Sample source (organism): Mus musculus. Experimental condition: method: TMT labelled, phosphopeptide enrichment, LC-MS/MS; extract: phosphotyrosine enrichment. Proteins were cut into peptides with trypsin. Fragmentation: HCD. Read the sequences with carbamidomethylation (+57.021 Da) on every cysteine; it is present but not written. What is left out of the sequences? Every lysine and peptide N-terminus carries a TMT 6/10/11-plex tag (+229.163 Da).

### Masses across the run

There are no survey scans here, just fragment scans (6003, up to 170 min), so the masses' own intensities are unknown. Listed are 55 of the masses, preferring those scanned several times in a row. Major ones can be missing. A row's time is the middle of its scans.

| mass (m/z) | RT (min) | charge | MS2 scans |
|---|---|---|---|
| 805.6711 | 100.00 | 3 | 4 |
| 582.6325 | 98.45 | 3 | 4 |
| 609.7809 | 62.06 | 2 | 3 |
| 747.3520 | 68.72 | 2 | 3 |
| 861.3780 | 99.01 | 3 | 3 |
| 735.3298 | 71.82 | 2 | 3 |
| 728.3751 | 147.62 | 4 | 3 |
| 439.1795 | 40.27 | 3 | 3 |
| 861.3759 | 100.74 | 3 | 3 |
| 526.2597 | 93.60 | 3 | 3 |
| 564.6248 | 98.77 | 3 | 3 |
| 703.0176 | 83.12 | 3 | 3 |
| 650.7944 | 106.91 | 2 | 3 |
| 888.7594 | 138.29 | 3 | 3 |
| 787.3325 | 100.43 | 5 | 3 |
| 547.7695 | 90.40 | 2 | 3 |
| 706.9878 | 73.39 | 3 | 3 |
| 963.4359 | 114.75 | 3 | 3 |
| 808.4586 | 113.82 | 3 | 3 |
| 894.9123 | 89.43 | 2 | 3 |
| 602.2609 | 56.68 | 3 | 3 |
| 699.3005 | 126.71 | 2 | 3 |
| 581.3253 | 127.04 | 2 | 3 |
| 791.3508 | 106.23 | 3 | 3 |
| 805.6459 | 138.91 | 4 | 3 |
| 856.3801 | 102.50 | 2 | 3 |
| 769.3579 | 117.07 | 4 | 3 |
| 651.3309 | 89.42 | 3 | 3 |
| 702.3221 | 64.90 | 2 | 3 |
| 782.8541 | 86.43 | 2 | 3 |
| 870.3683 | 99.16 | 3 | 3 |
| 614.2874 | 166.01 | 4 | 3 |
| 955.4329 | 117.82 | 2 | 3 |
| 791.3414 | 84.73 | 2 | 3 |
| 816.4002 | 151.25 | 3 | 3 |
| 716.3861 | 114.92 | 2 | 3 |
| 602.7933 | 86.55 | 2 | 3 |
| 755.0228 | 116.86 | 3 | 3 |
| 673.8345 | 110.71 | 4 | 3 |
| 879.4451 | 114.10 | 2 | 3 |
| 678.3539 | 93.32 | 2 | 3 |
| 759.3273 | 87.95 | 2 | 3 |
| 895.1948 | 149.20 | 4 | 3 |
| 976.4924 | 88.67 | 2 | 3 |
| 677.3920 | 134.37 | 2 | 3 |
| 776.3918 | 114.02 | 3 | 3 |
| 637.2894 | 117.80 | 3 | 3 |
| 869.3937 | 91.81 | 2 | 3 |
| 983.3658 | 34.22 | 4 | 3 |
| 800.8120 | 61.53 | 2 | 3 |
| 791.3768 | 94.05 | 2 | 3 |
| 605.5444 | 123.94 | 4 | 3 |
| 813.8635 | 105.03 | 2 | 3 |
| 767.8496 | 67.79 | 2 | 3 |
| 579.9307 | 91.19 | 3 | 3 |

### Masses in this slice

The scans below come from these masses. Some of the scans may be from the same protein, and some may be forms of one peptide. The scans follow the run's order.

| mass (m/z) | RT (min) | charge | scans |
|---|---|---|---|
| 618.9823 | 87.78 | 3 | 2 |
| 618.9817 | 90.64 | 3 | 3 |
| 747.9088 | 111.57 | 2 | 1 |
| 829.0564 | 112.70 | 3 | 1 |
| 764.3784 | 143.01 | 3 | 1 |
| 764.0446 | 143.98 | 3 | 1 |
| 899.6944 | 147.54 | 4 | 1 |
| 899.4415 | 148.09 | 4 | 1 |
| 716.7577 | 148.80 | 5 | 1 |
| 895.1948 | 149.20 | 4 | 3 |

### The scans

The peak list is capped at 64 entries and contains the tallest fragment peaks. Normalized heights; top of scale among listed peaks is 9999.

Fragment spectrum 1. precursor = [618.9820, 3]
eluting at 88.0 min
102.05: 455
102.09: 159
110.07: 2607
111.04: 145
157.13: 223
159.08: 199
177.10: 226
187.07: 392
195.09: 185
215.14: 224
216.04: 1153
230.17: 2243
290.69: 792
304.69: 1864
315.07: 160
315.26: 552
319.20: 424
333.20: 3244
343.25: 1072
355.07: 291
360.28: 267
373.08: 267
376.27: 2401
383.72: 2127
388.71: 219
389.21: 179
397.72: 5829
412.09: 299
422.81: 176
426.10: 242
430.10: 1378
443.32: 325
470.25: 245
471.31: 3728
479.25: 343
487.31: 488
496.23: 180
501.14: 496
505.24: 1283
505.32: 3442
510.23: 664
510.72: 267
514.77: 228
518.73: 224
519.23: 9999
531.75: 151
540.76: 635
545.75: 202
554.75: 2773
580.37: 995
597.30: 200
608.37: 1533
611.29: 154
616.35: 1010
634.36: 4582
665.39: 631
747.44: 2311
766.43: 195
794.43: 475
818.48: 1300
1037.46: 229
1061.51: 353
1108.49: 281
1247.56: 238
Sequence: IQHGEY[Phospho]ALEEK (0.99)
From: Rho guanine nucleotide exchange factor 33 (Arhgef33, Q8BW86)
Fragment ions: 102.05: Imm-E, 110.07: Imm-H, 159.08: internal GE-CO, 187.07: internal GE, 195.09: internal HG, 216.04: Imm-Y(ph), 230.17: tag ion, 304.69: b3(2+), 315.07: internal Y[Phospho]A, 315.26: a1, 333.20: b4(2+), 343.25: b1, 355.07: internal EY[Phospho]-H2O, 373.08: internal EY[Phospho], 376.27: y1, 388.71: b5-H2O(2+), 389.21: b5-NH3(2+), 397.72: b5(2+), 412.09: internal GEY[Phospho]-H2O, 430.10: internal GEY[Phospho], 443.32: a2, 471.31: b2, 487.31: y2-H2O, 501.14: internal GEY[Phospho]A, 505.32: y2, 510.23: b6-H2O(2+), 510.72: b6-NH3(2+), 519.23: b6(2+), 545.75: b7-H2O(2+), 554.75: b7(2+), 580.37: a3, 608.37: b3, 611.29: b8(2+), 616.35: y3-H2O, 634.36: y3, 665.39: b4, 747.44: y4, 766.43: a5, 794.43: b5, 818.48: y5, 1037.46: b6, 1061.51: y6, 1108.49: b7, 1247.56: y8

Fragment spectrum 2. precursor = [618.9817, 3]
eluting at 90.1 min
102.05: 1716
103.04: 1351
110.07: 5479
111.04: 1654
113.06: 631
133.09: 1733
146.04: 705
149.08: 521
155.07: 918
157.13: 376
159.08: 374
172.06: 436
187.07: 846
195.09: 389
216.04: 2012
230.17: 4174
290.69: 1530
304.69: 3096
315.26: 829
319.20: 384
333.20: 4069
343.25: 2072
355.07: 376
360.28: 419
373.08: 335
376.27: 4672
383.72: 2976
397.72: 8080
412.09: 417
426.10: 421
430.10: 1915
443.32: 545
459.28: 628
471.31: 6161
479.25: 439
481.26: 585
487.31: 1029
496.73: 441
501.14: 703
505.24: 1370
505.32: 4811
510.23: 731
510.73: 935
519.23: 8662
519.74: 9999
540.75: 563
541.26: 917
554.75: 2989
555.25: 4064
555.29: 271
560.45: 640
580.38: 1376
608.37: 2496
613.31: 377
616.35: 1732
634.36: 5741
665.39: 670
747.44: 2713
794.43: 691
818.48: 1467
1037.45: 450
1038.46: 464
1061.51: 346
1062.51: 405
The same precursor as scan 1, but 2 min later. Shared peaks include that scan's b6(2+), b7(2+), y1, y2, y3, y4, y5 and y6.
Sequence: IQHGEY[Phospho]ALEEK (0.99)
From: Rho guanine nucleotide exchange factor 33 (Arhgef33, Q8BW86)
Fragment ions: 102.05: Imm-E, 110.07: Imm-H, 159.08: internal GE-CO, 187.07: internal GE, 195.09: internal HG, 216.04: Imm-Y(ph), 230.17: tag ion, 304.69: b3(2+), 315.26: a1, 333.20: b4(2+), 343.25: b1, 355.07: internal EY[Phospho]-H2O, 373.08: internal EY[Phospho], 376.27: y1, 397.72: b5(2+), 412.09: internal GEY[Phospho]-H2O, 430.10: internal GEY[Phospho], 443.32: a2, 471.31: b2, 487.31: y2-H2O, 501.14: internal GEY[Phospho]A, 505.32: y2, 510.23: b6-H2O(2+), 510.73: b6-H2O(2+) 13C, 519.23: b6(2+), 519.74: b6(2+) 13C, 554.75: b7(2+), 555.25: b7(2+) 13C, 580.38: a3, 608.37: b3, 613.31: prec-NH3(3+), 616.35: y3-H2O, 634.36: y3, 665.39: b4, 747.44: y4, 794.43: b5, 818.48: y5, 1037.45: b6, 1038.46: b6 13C, 1061.51: y6, 1062.51: y6 13C

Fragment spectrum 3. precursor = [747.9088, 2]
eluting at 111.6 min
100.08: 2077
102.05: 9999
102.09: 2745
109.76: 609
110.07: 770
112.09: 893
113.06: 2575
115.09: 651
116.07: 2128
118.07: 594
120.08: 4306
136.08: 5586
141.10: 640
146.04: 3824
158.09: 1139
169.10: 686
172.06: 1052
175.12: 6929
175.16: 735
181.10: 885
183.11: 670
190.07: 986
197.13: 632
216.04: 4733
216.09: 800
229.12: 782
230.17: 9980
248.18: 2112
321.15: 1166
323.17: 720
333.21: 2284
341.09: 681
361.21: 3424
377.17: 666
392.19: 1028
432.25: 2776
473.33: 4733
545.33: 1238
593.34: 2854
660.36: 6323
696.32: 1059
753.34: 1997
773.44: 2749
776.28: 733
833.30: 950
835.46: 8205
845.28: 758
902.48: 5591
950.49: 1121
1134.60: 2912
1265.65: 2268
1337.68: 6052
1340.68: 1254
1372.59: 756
Sequence: MALDIEIAAYR (0.99)
From: Alpha-internexin (Ina, P46660) (or a close relative)
Fragment ions: 102.05: Imm-E, 112.09: Imm-R-NH3, 136.08: Imm-Y, 158.09: y1-NH3, 175.12: y1, 229.12: internal LD, 230.17: tag ion, 321.15: y2-NH3, 333.21: a1, 361.21: b1, 392.19: y3-NH3, 432.25: b2, 545.33: b3, 593.34: y5, 660.36: b4, 773.44: b5, 835.46: y7, 902.48: b6, 950.49: y8, 1134.60: y10

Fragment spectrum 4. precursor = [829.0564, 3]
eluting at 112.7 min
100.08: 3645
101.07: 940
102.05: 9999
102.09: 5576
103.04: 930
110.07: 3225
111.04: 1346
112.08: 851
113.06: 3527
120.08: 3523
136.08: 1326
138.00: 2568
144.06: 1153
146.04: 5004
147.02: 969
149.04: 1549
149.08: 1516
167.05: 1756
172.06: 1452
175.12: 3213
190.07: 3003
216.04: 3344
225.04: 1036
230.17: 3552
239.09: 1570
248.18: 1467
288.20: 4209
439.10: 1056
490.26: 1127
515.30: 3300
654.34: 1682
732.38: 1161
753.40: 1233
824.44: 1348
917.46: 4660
Sequence: HSAEVAGY[Phospho]QDSIGQLESDLR via the M+1 peak (0.80) or HSAEVAGYQDS[Phospho]IGQLESDLR via the M+1 peak (0.05)
The peaks do not settle the modification site.
From: Alpha-internexin (Ina, P46660)
Fragment ions, assuming the first: 101.07: Imm-Q, 102.05: Imm-E, 110.07: Imm-H, 136.08: Imm-Y, 175.12: y1, 216.04: Imm-Y(ph), 230.17: tag ion, 288.20: y2, 490.26: y4, 654.34: b4, 732.38: y6, 753.40: b5, 824.44: b6, 917.46: y8

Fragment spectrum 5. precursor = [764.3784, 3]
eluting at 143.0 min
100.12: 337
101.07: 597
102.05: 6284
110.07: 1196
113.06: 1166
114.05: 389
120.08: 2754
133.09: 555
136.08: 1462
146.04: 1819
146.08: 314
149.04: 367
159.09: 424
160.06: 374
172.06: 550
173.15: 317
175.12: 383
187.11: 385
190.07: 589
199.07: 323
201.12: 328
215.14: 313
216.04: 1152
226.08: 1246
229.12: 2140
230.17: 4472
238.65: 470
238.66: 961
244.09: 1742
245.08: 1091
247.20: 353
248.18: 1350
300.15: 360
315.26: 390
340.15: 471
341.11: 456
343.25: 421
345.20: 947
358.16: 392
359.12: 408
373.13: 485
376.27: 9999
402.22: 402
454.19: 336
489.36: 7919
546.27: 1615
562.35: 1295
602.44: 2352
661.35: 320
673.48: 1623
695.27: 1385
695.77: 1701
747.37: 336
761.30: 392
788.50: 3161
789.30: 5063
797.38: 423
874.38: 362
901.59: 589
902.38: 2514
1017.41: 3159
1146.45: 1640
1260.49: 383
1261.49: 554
Sequence: DGSGY[Phospho]IDENELDALLK via the M+1 peak (0.99)
From: Calretinin (Calb2, Q08331)
Fragment ions: 102.05: Imm-E, 136.08: Imm-Y, 201.12: internal ID-CO, 216.04: Imm-Y(ph), 226.08: internal EN-H2O, 229.12: internal ID, 230.17: tag ion, 244.09: internal EN, 245.08: internal DE, 300.15: internal LDA, 340.15: internal IDE-H2O, 341.11: internal DEN-H2O, 345.20: b1, 358.16: internal IDE, 359.12: internal DEN, 373.13: internal ENE, 376.27: y1, 402.22: b2, 489.36: y2, 546.27: b4, 602.44: y3, 673.48: y4, 761.30: a5, 788.50: y5, 789.30: b5, 874.38: a6, 901.59: y6, 902.38: b6, 1017.41: b7, 1146.45: b8, 1260.49: b9, 1261.49: b9 13C

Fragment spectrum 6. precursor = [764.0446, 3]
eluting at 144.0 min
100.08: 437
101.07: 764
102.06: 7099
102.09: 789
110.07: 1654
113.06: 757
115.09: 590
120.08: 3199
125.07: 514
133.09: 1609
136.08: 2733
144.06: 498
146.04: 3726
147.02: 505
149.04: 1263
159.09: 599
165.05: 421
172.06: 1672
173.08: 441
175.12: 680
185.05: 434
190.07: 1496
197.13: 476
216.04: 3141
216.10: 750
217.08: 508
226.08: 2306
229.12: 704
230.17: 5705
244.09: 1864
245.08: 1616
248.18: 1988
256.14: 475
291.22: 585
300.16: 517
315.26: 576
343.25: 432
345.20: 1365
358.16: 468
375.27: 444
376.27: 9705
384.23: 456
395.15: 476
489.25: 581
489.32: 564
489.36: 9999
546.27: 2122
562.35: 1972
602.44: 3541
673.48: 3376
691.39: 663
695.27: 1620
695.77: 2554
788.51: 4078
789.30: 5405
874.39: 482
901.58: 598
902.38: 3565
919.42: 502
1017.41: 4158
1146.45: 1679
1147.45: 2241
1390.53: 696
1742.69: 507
Sequence: DGSGY[Phospho]IDENELDALLK (0.99)
From: Calretinin (Calb2, Q08331)
Fragment ions: 102.06: Imm-E, 136.08: Imm-Y, 216.04: Imm-Y(ph), 216.10: internal EN-CO, 217.08: internal DE-CO, 226.08: internal EN-H2O, 229.12: internal ID, 230.17: tag ion, 244.09: internal EN, 245.08: internal DE, 300.16: internal LDA, 345.20: b1, 358.16: internal IDE, 376.27: y1, 489.25: b3, 489.36: y2, 546.27: b4, 602.44: y3, 673.48: y4, 788.51: y5, 789.30: b5, 874.39: a6, 901.58: y6, 902.38: b6, 1017.41: b7, 1146.45: b8, 1147.45: b8 13C

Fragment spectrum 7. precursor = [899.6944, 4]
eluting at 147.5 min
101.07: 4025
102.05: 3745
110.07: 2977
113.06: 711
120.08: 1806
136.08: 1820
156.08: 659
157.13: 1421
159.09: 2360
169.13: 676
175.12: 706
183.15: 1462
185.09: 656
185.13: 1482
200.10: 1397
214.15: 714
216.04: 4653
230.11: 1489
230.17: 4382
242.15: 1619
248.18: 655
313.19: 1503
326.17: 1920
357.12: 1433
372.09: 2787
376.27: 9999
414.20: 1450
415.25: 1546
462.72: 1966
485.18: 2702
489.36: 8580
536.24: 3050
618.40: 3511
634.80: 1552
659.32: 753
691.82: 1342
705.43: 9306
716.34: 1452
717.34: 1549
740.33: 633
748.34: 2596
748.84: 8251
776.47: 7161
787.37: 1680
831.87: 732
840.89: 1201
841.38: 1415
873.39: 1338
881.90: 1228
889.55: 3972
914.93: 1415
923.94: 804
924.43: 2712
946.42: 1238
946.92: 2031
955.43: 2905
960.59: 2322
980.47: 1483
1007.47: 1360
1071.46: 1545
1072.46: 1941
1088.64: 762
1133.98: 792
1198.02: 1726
Sequence: QGENEHM[Oxidation]PVNNPSTQIY[Phospho]QLQALASELK via the M+2 peak (0.45) or QGENEHM[Oxidation]PVN[Deamidated]NPS[Phospho]TQIYQLQALASELK via the M+1 peak (0.25) or QGENEHM[Oxidation]PVNN[Deamidated]PS[Phospho]TQIYQLQALASELK via the M+1 peak (0.10) or QGENEHM[Oxidation]PVNNPS[Phospho]TQIYQLQALASELK via the M+2 peak (0.05)
From: Rho guanine nucleotide exchange factor 33 (Arhgef33, Q8BW86)
Fragment ions, assuming the first: 101.07: Imm-Q, 102.05: Imm-E, 110.07: Imm-H, 136.08: Imm-Y, 157.13: internal AL-CO, 185.09: internal PS, 185.13: internal AL, 200.10: internal QA, 214.15: internal QI-CO, 216.04: Imm-Y(ph), 230.11: internal TQ, 230.17: tag ion, 242.15: internal QI, 313.19: internal LQA, 357.12: internal IY[Phospho], 372.09: internal Y[Phospho]Q, 376.27: y1, 414.20: internal PSTQ, 415.25: b2, 462.72: b6(2+), 485.18: internal QIY[Phospho], 489.36: y2, 536.24: b7(2+), 618.40: y3, 705.43: y4, 748.34: b11(2+), 748.84: b11(2+) 13C, 776.47: y5, 787.37: b5, 831.87: b13-NH3(2+), 881.90: b14-H2O(2+), 889.55: y6, 924.43: b6, 946.42: b15-NH3(2+), 946.92: b15-NH3(2+) 13C, 960.59: y7, 1007.47: b7-CH4SO, 1071.46: b7, 1072.46: b7 13C, 1088.64: y8

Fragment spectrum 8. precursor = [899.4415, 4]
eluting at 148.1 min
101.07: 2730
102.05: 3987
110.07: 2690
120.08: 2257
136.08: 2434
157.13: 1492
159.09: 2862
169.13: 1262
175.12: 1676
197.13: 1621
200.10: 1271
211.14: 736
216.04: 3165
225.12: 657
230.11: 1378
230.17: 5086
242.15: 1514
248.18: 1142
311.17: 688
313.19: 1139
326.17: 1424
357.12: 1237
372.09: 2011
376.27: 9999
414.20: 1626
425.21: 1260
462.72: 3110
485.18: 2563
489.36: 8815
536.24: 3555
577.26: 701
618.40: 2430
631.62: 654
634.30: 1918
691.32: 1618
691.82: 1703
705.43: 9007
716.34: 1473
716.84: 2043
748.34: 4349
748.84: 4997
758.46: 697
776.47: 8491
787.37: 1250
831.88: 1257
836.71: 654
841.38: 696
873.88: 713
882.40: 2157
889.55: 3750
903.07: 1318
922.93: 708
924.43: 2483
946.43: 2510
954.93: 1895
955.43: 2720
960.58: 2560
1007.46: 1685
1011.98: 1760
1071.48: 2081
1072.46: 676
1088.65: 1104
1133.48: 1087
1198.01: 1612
Sequence: QGENEHM[Oxidation]PVNN[Deamidated]PSTQIY[Phospho]QLQALASELK (0.35) or QGENEHM[Oxidation]PVNNPSTQ[Deamidated]IY[Phospho]QLQALASELK (0.30) or QGENEHM[Oxidation]PVN[Deamidated]NPSTQIY[Phospho]QLQALASELK (0.10) or QGENEHM[Oxidation]PVNNPSTQIY[Phospho]QLQALASELK via the M+1 peak (0.05)
Either deamidation, or the instrument picked a heavier isotope.
From: Rho guanine nucleotide exchange factor 33 (Arhgef33, Q8BW86)
Fragment ions, assuming the first: 101.07: Imm-Q, 102.05: Imm-E, 110.07: Imm-H, 136.08: Imm-Y, 169.13: internal PV-CO, 197.13: internal PV, 200.10: internal QA, 216.04: Imm-Y(ph), 230.11: internal TQ, 230.17: tag ion, 242.15: internal QI, 311.17: internal PVN, 313.19: internal LQA, 357.12: internal IY[Phospho], 372.09: internal Y[Phospho]Q, 376.27: y1, 414.20: internal PSTQ, 462.72: b6(2+), 485.18: internal QIY[Phospho], 489.36: y2, 536.24: b7(2+), 618.40: y3, 634.30: b9(2+), 691.32: b10(2+), 691.82: b10(2+) 13C, 705.43: y4, 758.46: y5-H2O, 776.47: y5, 787.37: b5, 889.55: y6, 924.43: b6, 946.43: b15-H2O(2+), 955.43: b15(2+), 960.58: y7, 1007.46: b7-CH4SO, 1011.98: b16(2+), 1071.48: b7, 1088.65: y8, 1133.48: b17(2+)

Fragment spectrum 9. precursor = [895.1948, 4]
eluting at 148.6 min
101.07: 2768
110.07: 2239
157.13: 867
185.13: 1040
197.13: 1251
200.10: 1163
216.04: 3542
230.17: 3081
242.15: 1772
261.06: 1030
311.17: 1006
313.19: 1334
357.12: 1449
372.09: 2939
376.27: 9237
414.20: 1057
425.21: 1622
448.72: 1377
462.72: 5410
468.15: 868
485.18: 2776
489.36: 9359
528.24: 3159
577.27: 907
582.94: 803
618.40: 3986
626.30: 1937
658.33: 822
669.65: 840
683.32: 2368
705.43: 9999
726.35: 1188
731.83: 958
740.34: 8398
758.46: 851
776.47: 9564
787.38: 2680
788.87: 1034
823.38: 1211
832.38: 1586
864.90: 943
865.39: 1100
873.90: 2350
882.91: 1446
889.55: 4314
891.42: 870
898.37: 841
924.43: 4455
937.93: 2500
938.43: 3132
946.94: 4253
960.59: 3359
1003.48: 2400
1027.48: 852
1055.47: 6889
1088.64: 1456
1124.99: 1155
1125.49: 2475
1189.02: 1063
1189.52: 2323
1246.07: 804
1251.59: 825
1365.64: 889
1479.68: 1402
Sequence: QGENEHMPVNNPSTQIY[Phospho]QLQALASELK (0.95)
From: Rho guanine nucleotide exchange factor 33 (Arhgef33, Q8BW86)
Fragment ions: 101.07: Imm-Q, 110.07: Imm-H, 157.13: internal AL-CO, 185.13: internal AL, 197.13: internal PV, 200.10: internal QA, 216.04: Imm-Y(ph), 230.17: tag ion, 242.15: internal QI, 311.17: internal PVN, 313.19: internal LQA, 357.12: internal IY[Phospho], 372.09: internal Y[Phospho]Q, 376.27: y1, 414.20: internal PSTQ, 425.21: internal PVNN, 462.72: b6(2+), 485.18: internal QIY[Phospho], 489.36: y2, 528.24: b7(2+), 618.40: y3, 626.30: b9(2+), 658.33: b4, 683.32: b10(2+), 705.43: y4, 731.83: b11-NH3(2+), 740.34: b11(2+), 758.46: y5-H2O, 776.47: y5, 787.38: b5, 788.87: b12(2+), 823.38: b13-H2O(2+), 832.38: b13(2+), 873.90: b14-H2O(2+), 882.91: b14(2+), 889.55: y6, 924.43: b6, 937.93: b15-H2O(2+), 938.43: b15-NH3(2+), 946.94: b15(2+), 960.59: y7, 1003.48: b16(2+), 1027.48: a7, 1055.47: b7, 1088.64: y8, 1124.99: b17(2+), 1125.49: b17(2+) 13C, 1189.02: b18(2+), 1189.52: b18(2+) 13C, 1251.59: b9, 1365.64: b10, 1479.68: b11

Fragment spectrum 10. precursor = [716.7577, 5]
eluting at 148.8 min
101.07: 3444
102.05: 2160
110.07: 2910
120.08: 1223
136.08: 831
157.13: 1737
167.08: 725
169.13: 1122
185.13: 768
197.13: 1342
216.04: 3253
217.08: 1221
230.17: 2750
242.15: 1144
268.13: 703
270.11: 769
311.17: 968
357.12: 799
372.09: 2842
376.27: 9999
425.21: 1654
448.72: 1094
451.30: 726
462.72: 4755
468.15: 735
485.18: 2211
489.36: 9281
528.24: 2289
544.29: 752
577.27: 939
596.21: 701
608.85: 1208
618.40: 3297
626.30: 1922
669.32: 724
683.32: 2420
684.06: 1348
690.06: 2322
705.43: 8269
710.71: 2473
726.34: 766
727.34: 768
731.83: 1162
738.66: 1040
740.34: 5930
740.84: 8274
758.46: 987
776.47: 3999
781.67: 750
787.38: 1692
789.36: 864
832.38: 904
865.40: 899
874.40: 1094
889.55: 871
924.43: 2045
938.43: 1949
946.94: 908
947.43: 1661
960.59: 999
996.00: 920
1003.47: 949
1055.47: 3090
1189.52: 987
Sequence: QGENEHMPVNNPSTQIY[Phospho]QLQALASELK via the M+2 peak (0.65) or QGENEHMPVNNPSTQIY[Phospho]Q[Deamidated]LQALASELK via the M+1 peak (0.20)
Either deamidation, or the instrument picked a heavier isotope.
From: Rho guanine nucleotide exchange factor 33 (Arhgef33, Q8BW86)
Fragment ions, assuming the first: 101.07: Imm-Q, 102.05: Imm-E, 110.07: Imm-H, 136.08: Imm-Y, 157.13: internal AL-CO, 169.13: internal PV-CO, 185.13: internal AL, 197.13: internal PV, 216.04: Imm-Y(ph), 217.08: internal SE, 230.17: tag ion, 242.15: internal QI, 311.17: internal PVN, 357.12: internal IY[Phospho], 372.09: internal Y[Phospho]Q, 376.27: y1, 425.21: internal PVNN, 462.72: b6(2+), 485.18: internal QIY[Phospho], 489.36: y2, 528.24: b7(2+), 544.29: b3, 618.40: y3, 626.30: b9(2+), 683.32: b10(2+), 705.43: y4, 731.83: b11-NH3(2+), 740.34: b11(2+), 740.84: b11(2+) 13C, 758.46: y5-H2O, 776.47: y5, 787.38: b5, 832.38: b13(2+), 874.40: b14-NH3(2+), 889.55: y6, 924.43: b6, 938.43: b15-NH3(2+), 946.94: b15(2+), 947.43: b15(2+) 13C, 960.59: y7, 1003.47: b16(2+), 1055.47: b7

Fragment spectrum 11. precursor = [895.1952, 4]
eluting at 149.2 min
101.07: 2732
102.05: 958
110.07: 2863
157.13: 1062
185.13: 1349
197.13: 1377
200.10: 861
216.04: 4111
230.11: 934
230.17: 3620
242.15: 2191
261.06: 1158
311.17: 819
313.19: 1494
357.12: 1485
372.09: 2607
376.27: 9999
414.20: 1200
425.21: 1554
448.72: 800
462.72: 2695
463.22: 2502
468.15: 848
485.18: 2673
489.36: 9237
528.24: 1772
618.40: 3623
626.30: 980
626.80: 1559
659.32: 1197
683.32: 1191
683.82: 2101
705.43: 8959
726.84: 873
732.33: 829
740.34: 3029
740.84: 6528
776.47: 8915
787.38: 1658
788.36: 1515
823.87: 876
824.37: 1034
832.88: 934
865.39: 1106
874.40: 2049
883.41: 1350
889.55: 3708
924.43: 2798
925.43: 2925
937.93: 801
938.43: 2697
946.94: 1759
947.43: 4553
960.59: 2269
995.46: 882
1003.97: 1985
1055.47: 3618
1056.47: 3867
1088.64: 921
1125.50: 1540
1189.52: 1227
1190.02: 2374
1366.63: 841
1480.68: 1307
The same precursor as scan 9. Shared peaks include scan 9's y1, y2, y3, y4, y5, y6, y7 and y8.
Sequence: QGENEHMPVNNPSTQIY[Phospho]QLQALASELK (0.95)
From: Rho guanine nucleotide exchange factor 33 (Arhgef33, Q8BW86)
Fragment ions: 101.07: Imm-Q, 102.05: Imm-E, 110.07: Imm-H, 157.13: internal AL-CO, 185.13: internal AL, 197.13: internal PV, 200.10: internal QA, 216.04: Imm-Y(ph), 230.11: internal TQ, 230.17: tag ion, 242.15: internal QI, 311.17: internal PVN, 313.19: internal LQA, 357.12: internal IY[Phospho], 372.09: internal Y[Phospho]Q, 376.27: y1, 414.20: internal PSTQ, 425.21: internal PVNN, 462.72: b6(2+), 485.18: internal QIY[Phospho], 489.36: y2, 528.24: b7(2+), 618.40: y3, 626.30: b9(2+), 683.32: b10(2+), 705.43: y4, 740.34: b11(2+), 776.47: y5, 787.38: b5, 823.87: b13-NH3(2+), 824.37: b13-NH3(2+) 13C, 874.40: b14-NH3(2+), 889.55: y6, 924.43: b6, 937.93: b15-H2O(2+), 938.43: b15-NH3(2+), 946.94: b15(2+), 960.59: y7, 1055.47: b7, 1056.47: b7 13C, 1088.64: y8, 1480.68: b24(2+)

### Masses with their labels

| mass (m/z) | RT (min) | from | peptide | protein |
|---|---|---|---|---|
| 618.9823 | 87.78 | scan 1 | IQHGEY[Phospho]ALEEK | Arhgef33 |
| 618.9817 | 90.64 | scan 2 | IQHGEY[Phospho]ALEEK | Arhgef33 |
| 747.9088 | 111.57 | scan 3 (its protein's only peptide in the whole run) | MALDIEIAAYR | Ina (or a close relative) (rests on one peptide) |
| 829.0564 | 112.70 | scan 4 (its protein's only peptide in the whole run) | HSAEVAGY[Phospho]QDSIGQLESDLR via the M+1 peak (site uncertain) | Ina (rests on one peptide) |
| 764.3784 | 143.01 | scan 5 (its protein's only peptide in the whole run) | DGSGY[Phospho]IDENELDALLK via the M+1 peak | Calb2 (rests on one peptide) |
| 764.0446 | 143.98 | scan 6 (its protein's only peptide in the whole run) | DGSGY[Phospho]IDENELDALLK | Calb2 (rests on one peptide) |
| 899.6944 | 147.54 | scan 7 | QGENEHM[Oxidation]PVNNPSTQIY[Phospho]QLQALASELK via the M+2 peak (modification uncertain) | Arhgef33 |
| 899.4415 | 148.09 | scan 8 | QGENEHM[Oxidation]PVNN[Deamidated]PSTQIY[Phospho]QLQALASELK (uncertain) | Arhgef33 |
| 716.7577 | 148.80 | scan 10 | QGENEHMPVNNPSTQIY[Phospho]QLQALASELK via the M+2 peak (uncertain) | Arhgef33 |
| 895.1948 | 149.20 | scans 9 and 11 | QGENEHMPVNNPSTQIY[Phospho]QLQALASELK | Arhgef33 |

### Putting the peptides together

- Scans 1, 2, 7, 8, 9, 10 and 11: 2 peptides of Rho guanine nucleotide exchange factor 33 (Arhgef33, Q8BW86). These scans cover residues 8-34 and 47-57 of its 850 residues.
- Scans 3 and 4: 2 peptides of Alpha-internexin (Ina, P46660). These scans cover residues 347-366 and 387-397 of its 501 residues. 1 of the peptides could also come from a close relative.